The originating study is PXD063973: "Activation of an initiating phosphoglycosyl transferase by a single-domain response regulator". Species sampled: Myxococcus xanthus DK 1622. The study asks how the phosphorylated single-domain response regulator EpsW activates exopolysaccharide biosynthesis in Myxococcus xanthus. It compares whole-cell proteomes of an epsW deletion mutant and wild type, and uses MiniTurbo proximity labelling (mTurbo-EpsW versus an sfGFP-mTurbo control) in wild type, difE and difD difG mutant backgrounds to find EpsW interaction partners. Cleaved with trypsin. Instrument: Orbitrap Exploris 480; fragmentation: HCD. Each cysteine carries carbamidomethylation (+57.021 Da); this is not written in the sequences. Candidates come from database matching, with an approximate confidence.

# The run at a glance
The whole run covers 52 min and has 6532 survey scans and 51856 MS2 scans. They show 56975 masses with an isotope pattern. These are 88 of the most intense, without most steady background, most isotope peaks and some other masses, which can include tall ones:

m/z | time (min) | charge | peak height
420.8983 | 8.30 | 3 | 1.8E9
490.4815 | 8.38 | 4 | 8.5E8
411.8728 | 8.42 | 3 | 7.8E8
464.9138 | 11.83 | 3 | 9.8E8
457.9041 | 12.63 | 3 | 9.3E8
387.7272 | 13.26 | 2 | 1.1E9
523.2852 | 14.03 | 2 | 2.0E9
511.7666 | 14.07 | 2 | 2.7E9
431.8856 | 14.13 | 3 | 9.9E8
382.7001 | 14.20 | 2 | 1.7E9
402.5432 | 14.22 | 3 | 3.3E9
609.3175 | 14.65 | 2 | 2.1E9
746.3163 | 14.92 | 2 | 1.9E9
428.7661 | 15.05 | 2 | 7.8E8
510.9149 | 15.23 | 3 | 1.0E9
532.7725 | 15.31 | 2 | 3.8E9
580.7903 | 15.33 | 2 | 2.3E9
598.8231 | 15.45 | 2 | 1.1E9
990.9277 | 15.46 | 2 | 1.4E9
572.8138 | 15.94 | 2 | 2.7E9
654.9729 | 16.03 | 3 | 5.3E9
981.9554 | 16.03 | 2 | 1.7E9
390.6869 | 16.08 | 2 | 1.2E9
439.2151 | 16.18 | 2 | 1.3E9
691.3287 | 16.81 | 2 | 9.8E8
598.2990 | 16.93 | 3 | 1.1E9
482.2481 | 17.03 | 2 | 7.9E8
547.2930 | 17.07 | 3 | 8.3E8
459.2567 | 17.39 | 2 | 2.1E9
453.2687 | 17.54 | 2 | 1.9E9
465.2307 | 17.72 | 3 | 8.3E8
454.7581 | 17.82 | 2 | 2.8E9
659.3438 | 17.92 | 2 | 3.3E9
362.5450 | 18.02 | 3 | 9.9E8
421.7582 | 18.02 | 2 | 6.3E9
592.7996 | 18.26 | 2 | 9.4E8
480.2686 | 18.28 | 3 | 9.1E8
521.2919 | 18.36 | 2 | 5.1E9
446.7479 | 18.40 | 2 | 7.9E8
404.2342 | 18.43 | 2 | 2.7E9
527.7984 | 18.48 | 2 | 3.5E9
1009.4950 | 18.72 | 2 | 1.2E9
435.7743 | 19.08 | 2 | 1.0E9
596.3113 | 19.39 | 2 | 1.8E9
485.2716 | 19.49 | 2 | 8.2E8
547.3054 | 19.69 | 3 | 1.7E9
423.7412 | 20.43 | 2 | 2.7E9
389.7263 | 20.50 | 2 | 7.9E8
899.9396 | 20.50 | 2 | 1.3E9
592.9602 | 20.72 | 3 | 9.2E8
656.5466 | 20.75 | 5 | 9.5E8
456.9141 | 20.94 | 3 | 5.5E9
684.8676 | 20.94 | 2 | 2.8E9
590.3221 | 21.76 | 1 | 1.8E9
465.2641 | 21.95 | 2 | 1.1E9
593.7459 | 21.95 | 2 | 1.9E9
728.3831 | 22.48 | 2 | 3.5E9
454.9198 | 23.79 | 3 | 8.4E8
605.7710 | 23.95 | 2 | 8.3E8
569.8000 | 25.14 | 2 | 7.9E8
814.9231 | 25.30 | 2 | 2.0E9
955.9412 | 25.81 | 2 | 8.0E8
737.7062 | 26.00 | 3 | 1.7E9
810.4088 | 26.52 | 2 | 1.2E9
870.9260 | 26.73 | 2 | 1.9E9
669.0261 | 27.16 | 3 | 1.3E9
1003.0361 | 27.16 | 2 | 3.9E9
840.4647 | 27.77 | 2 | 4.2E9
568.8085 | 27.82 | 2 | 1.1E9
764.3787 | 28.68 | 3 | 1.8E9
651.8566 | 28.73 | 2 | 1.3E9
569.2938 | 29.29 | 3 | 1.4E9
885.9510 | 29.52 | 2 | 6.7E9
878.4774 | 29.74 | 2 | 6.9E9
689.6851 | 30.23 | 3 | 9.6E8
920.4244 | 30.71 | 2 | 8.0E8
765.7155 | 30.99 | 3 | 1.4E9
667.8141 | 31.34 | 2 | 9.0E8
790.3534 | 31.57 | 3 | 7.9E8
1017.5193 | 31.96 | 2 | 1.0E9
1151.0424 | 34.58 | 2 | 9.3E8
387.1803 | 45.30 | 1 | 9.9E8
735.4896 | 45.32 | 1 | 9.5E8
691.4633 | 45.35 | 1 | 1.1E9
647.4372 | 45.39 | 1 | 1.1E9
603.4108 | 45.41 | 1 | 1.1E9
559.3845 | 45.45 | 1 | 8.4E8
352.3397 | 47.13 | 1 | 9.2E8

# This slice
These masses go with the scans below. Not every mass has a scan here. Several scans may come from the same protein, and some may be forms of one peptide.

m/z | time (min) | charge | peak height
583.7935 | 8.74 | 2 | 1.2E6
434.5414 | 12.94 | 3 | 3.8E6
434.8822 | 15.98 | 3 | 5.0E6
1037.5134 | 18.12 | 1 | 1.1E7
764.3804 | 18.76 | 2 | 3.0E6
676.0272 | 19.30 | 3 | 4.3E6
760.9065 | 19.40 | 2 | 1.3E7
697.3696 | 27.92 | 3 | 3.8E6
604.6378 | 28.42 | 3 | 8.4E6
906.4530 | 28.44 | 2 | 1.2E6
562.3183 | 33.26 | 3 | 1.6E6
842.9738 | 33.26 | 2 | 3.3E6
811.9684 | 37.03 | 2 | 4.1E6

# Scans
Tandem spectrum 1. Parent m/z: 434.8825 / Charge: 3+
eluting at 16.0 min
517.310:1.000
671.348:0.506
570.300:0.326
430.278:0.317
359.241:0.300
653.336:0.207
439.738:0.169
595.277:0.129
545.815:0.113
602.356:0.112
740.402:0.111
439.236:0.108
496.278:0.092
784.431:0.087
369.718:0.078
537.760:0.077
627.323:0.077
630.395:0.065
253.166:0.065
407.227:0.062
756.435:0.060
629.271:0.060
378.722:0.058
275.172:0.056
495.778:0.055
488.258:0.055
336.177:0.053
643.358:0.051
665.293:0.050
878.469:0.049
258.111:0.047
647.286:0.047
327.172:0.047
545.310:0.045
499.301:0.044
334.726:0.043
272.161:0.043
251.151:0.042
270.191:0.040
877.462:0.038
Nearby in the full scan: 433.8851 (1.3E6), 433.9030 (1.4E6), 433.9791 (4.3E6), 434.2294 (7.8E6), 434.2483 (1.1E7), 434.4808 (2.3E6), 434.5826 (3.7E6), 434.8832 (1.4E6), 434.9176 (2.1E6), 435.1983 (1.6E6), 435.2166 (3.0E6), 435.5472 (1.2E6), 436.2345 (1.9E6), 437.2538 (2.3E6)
ID: LDGDHYVLN[Deamidated]GAK
Assignment confidence: fair
Source protein: Acyl-CoA dehydrogenase (MXAN_5921, Q1CZW5), if the peptide is right
Fragment assignments: y3 at 275.17; y6 at 602.36; y10^2 at 537.76; y11^2 at 595.28

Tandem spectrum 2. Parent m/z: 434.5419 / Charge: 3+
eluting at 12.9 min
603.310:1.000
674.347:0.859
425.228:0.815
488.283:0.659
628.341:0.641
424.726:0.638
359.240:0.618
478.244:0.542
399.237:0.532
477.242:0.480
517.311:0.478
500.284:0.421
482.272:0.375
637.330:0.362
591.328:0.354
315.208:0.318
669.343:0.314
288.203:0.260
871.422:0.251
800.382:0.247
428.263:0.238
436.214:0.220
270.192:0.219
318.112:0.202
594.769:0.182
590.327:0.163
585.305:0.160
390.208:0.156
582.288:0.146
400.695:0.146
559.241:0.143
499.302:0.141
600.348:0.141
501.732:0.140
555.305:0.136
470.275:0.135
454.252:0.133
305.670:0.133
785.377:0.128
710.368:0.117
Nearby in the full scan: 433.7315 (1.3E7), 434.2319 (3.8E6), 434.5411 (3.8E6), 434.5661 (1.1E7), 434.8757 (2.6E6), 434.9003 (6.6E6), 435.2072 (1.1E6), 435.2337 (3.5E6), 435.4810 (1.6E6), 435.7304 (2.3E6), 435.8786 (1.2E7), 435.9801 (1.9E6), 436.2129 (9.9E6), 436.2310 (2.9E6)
ID: IADMAMNTHAAR
Assignment confidence: good
Source protein: Acyl-CoA dehydrogenase (MXAN_5921, Q1CZW5)
Fragment assignments: y4 at 454.25; y5 at 555.31; y6 at 669.34; y7 at 800.38; y7^2 at 400.70; y8 at 871.42; y8^2 at 436.21; y9^2 at 501.73; y10^2 at 559.24; y11^2 at 594.77

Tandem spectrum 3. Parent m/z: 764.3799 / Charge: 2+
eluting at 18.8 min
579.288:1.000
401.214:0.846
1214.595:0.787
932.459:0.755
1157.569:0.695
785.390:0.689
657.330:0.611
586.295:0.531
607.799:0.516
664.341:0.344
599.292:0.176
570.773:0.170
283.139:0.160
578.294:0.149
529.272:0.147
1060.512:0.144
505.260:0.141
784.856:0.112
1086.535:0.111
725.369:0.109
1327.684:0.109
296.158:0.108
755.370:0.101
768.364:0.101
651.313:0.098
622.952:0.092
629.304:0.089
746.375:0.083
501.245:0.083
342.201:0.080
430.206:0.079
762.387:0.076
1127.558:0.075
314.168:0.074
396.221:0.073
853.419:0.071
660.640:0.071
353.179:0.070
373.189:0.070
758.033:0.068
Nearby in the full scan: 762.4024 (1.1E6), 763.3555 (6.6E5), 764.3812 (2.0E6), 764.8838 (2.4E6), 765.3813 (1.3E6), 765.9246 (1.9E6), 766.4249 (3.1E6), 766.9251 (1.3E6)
ID: EALGPQFQAGQPER
Assignment confidence: firm
Source protein: Lipoprotein (MXAN_1539, Q1DC33)
Fragment assignments: y3 at 401.21; y4 at 529.27; y5 at 586.30; y6 at 657.33; y7 at 785.39; y8 at 932.46; y9 at 1060.51; y10 at 1157.57; y10^2 at 579.29; y11 at 1214.60; y11^2 at 607.80; y12 at 1327.68; y12^2 at 664.34; b3 at 314.17; y7-NH3 at 768.36; y10-NH3^2 at 570.77; b3-H2O at 296.16; b4-H2O at 353.18; b6-H2O at 578.29; b7-H2O at 725.37; b8-H2O at 853.42; parent-H2O^2 at 755.37; GPQ internal at 283.14; PQF internal at 373.19; LGPQ internal at 396.22; GPQF internal at 430.21; PQFQ internal at 501.25; PQFQAG internal at 629.30

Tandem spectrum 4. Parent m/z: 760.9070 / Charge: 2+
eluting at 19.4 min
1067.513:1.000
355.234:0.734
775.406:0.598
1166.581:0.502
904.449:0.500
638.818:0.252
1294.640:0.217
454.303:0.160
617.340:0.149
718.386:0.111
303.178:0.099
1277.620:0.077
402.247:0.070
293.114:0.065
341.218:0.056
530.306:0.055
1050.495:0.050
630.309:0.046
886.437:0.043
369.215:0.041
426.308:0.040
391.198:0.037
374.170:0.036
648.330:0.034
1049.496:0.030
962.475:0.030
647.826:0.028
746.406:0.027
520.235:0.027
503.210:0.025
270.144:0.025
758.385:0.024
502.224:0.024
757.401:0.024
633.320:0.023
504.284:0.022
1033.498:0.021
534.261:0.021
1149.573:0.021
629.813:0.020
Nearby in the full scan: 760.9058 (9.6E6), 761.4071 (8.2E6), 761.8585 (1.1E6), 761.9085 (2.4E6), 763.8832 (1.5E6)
ID: LIQVYEGTSQVQR
Assignment confidence: firm
Source protein: Acyl-CoA dehydrogenase (MXAN_5921, Q1CZW5)
Fragment assignments: y2 at 303.18; y3 at 402.25; y4 at 530.31; y5 at 617.34; y6 at 718.39; y7 at 775.41; y8 at 904.45; y9 at 1067.51; y9^2 at 534.26; y10 at 1166.58; y11 at 1294.64; y11^2 at 647.83; b3 at 355.23; b4 at 454.30; b6 at 746.41; y7-H2O at 757.40; y7-NH3 at 758.39; y8-H2O at 886.44; y9-H2O at 1049.50; y9-NH3 at 1050.50; y11-NH3 at 1277.62; y11-H2O^2 at 638.82; a4 at 426.31; YE internal at 293.11; IQV internal at 341.22; GTSQ internal at 374.17; QVY internal at 391.20; IQVY internal at 504.28; y11^2 isotope at 648.33

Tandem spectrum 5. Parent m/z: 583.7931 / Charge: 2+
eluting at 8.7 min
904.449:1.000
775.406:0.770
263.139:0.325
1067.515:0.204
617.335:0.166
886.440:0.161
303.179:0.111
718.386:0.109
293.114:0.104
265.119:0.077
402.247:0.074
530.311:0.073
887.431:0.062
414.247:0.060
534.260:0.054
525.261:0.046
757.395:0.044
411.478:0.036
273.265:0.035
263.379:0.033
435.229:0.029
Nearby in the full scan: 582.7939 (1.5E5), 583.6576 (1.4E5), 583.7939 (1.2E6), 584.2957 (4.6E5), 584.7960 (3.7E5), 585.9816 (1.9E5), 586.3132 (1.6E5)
Compared with scan 4, this peptide measures about 354.23 Da lighter. Shared peaks include scan 4's y3, y4, y5, y6, y7, y8, y9 and y9^2.
ID: VYEGTSQVQR
Assignment confidence: firm
Source protein: Acyl-CoA dehydrogenase (MXAN_5921, Q1CZW5)
Fragment assignments: y2 at 303.18; y3 at 402.25; y4 at 530.31; y5 at 617.34; y6 at 718.39; y7 at 775.41; y8 at 904.45; y9 at 1067.52; y9^2 at 534.26; b2 at 263.14; y7-H2O at 757.40; y8-H2O at 886.44; y8-NH3 at 887.43; YE-CO internal at 265.12; YE internal at 293.11

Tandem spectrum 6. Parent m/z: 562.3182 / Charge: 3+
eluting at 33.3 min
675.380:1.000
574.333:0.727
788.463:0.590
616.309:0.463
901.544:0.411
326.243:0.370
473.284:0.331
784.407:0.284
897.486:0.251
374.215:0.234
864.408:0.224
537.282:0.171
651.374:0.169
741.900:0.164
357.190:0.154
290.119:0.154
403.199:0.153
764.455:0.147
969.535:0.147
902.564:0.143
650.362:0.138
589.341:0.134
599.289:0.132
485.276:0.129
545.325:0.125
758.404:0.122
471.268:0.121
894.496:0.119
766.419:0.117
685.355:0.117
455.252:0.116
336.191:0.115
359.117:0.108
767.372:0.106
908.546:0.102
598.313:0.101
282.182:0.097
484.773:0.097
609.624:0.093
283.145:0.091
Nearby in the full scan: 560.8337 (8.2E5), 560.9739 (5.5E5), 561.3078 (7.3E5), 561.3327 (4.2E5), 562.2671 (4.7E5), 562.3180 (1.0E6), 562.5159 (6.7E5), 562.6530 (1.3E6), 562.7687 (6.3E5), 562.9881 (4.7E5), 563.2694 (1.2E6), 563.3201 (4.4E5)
ID: TGMLVNPAIITTVAQR
Assignment confidence: firm
Source protein: hydroxymethylpyrimidine kinase (thiD, Q1DA15)
Fragment assignments: y3 at 374.22; y4 at 473.28; y5 at 574.33; y6 at 675.38; y7 at 788.46; y8 at 901.54; b3 at 290.12; b4 at 403.20; b6 at 616.31; b8 at 784.41; b9 at 897.49; y3-NH3 at 357.19; b6-H2O at 598.31; b6-NH3 at 599.29; b8-NH3 at 767.37; PAI internal at 282.18

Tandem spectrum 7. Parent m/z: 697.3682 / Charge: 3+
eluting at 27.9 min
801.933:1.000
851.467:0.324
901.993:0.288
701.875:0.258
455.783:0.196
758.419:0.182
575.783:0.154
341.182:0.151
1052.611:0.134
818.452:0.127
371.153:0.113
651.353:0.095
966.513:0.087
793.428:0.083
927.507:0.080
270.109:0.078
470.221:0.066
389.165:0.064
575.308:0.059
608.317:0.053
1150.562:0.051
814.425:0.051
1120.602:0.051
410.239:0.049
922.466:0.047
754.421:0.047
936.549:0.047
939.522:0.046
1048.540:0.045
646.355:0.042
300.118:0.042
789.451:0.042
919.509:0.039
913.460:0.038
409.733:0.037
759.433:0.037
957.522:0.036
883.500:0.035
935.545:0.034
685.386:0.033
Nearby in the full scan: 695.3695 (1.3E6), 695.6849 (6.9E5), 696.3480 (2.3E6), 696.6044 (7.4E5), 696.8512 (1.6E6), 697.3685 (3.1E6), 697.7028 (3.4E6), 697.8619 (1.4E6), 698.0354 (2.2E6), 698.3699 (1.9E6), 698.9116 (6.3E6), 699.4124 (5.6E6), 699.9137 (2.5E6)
ID: ASETVSLTFEDVRVPVANR
Assignment confidence: good
Source protein: Acyl-CoA dehydrogenase (MXAN_5921, Q1CZW5)
Fragment assignments: y8^2 at 455.78; y11^2 at 651.35; y12^2 at 701.88; y13^2 at 758.42; y14^2 at 801.93; y15^2 at 851.47; y16^2 at 901.99; y17^2 at 966.51; b4 at 389.17; y14-NH3^2 at 793.43; b3-H2O at 270.11; b4-H2O at 371.15; b5-H2O at 470.22

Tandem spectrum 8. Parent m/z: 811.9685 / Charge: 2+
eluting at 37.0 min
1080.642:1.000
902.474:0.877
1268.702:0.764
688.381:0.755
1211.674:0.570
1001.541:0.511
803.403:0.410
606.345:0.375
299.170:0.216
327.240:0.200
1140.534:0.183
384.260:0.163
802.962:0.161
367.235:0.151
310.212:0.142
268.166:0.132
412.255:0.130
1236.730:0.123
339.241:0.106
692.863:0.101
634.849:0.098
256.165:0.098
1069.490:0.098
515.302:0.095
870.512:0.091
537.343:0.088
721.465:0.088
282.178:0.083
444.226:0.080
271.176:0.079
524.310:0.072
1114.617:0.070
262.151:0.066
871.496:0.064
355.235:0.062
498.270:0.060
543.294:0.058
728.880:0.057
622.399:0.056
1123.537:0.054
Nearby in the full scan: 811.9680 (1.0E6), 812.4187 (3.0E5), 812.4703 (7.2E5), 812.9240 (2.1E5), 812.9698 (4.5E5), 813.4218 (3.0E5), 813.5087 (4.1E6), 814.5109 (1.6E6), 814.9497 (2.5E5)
ID: ALGLGPLVVDPVMVSR
Assignment confidence: firm
Source protein: hydroxymethylpyrimidine kinase (thiD, Q1DA15)
Fragment assignments: y2 at 262.15; y6 at 688.38; y7 at 803.40; y8 at 902.47; y9 at 1001.54; y10 at 1114.62; y11 at 1211.67; y11^2 at 606.35; y12 at 1268.70; y12^2 at 634.85; b4 at 355.24; b5 at 412.26; b7 at 622.40; b8 at 721.47; a4 at 327.24; a5 at 384.26; parent-H2O^2 at 802.96; LGP internal at 268.17; PLV internal at 310.21; GPLV internal at 367.24; PLVVD internal at 524.31

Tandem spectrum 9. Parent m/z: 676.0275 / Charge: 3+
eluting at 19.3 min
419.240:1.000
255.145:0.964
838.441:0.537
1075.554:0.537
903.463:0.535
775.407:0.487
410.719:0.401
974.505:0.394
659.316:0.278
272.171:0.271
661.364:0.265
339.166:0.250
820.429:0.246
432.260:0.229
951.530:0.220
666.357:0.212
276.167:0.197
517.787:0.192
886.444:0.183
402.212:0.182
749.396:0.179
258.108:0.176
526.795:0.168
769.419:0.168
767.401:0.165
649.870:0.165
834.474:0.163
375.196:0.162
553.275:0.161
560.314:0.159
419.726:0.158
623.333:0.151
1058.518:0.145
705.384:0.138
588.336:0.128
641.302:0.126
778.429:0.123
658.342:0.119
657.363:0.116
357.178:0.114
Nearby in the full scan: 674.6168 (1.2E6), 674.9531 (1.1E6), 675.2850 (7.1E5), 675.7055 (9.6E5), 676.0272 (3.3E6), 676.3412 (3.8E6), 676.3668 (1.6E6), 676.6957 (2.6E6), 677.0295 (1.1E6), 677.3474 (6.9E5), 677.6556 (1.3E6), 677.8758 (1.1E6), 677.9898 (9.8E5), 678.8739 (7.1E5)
ID: VHGTSALTAITAQNTQGVTR
Assignment confidence: firm
Source protein: hydroxymethylpyrimidine kinase (thiD, Q1DA15)
Fragment assignments: y2 at 276.17; y4 at 432.26; y5 at 560.31; y6 at 661.36; y7 at 775.41; y8 at 903.46; y9 at 974.51; y10 at 1075.55; b6 at 553.28; b7 at 666.36; b8 at 767.40; b9 at 838.44; b9^2 at 419.73; b10 at 951.53; b11^2 at 526.80; y8-NH3 at 886.44; y10-NH3 at 1058.52; b8-H2O at 749.40; b8-H2O^2 at 375.20; b9-H2O at 820.43; b9-H2O^2 at 410.72; b11-H2O^2 at 517.79

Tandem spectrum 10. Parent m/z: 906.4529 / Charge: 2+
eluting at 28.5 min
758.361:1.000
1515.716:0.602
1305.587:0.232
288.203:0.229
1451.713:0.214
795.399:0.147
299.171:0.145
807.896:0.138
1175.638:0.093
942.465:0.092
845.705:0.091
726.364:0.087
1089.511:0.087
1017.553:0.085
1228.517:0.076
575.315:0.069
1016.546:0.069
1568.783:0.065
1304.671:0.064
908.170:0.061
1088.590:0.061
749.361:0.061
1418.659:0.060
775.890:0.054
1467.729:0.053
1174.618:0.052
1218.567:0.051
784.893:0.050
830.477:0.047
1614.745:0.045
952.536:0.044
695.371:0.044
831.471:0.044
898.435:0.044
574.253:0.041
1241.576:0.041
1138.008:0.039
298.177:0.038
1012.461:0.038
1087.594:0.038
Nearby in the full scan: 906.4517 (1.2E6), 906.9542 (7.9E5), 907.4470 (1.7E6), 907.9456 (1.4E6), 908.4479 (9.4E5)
ID: MLTYESAWLLDEGKR
Assignment confidence: good
Source protein: Acyl-CoA dehydrogenase (MXAN_5921, Q1CZW5)
Fragment assignments: y7 at 830.48; y8 at 1016.55; y9 at 1087.59; y10 at 1174.62; y13-NH3^2 at 775.89; y8 isotope at 1017.55

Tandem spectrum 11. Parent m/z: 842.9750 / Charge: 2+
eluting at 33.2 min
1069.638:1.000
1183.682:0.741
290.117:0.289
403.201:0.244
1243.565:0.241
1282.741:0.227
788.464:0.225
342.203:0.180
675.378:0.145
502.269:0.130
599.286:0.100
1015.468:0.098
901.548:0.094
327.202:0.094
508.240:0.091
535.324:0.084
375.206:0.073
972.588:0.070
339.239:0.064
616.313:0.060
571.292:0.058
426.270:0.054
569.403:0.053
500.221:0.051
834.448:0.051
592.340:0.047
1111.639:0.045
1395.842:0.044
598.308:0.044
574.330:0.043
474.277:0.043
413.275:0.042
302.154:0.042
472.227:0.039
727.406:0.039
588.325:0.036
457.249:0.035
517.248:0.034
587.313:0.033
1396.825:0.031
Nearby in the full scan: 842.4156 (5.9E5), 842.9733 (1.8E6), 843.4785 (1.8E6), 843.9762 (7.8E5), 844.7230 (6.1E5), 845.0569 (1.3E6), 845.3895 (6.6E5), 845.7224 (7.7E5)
Same neutral mass as scan 6, in a different charge state and at about the same time. The peaks in common include scan 6's b3, b4, b6, y5, y6, y7 and y8.
ID: TGMLVNPAIITTVAQR
Assignment confidence: firm
Source protein: hydroxymethylpyrimidine kinase (thiD, Q1DA15)
Fragment assignments: y5 at 574.33; y6 at 675.38; y7 at 788.46; y8 at 901.55; y9 at 972.59; y10 at 1069.64; y10^2 at 535.32; y11 at 1183.68; y11^2 at 592.34; y12 at 1282.74; y13 at 1395.84; b3 at 290.12; b4 at 403.20; b5 at 502.27; b6 at 616.31; b6-H2O at 598.31; b6-NH3 at 599.29; a4 at 375.21; a5 at 474.28; GML internal at 302.15; LVN internal at 327.20

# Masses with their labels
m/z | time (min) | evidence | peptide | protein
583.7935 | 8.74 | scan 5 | VYEGTSQVQR | Acyl-CoA dehydrogenase (Q1CZW5)
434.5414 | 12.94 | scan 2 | IADMAMNTHAAR | Acyl-CoA dehydrogenase (Q1CZW5)
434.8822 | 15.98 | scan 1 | LDGDHYVLN[Deamidated]GAK (uncertain) | Acyl-CoA dehydrogenase (Q1CZW5), if the peptide is right
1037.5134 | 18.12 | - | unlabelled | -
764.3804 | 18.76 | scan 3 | EALGPQFQAGQPER | Lipoprotein (Q1DC33)
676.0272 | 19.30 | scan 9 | VHGTSALTAITAQNTQGVTR | thiD
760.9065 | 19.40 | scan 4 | LIQVYEGTSQVQR | Acyl-CoA dehydrogenase (Q1CZW5)
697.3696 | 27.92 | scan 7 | ASETVSLTFEDVRVPVANR | Acyl-CoA dehydrogenase (Q1CZW5)
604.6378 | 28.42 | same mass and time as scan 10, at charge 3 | MLTYESAWLLDEGKR | Acyl-CoA dehydrogenase (Q1CZW5)
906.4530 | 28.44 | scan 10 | MLTYESAWLLDEGKR | Acyl-CoA dehydrogenase (Q1CZW5)
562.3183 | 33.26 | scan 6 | TGMLVNPAIITTVAQR | thiD
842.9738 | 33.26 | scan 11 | TGMLVNPAIITTVAQR | thiD
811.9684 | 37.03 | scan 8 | ALGLGPLVVDPVMVSR | thiD

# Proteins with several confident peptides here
- Scans 2, 4, 5, 7 and 10: 5 peptides of Acyl-CoA dehydrogenase (MXAN_5921, Q1CZW5). These scans cover residues 222-240, 301-327 and 374-386 of its 395 residues. Scan 1 may belong here too.
- Scans 6, 8, 9 and 11: 3 peptides of hydroxymethylpyrimidine kinase (thiD, Q1DA15). These scans cover residues 39-58, 85-100 and 103-118 of its 272 residues.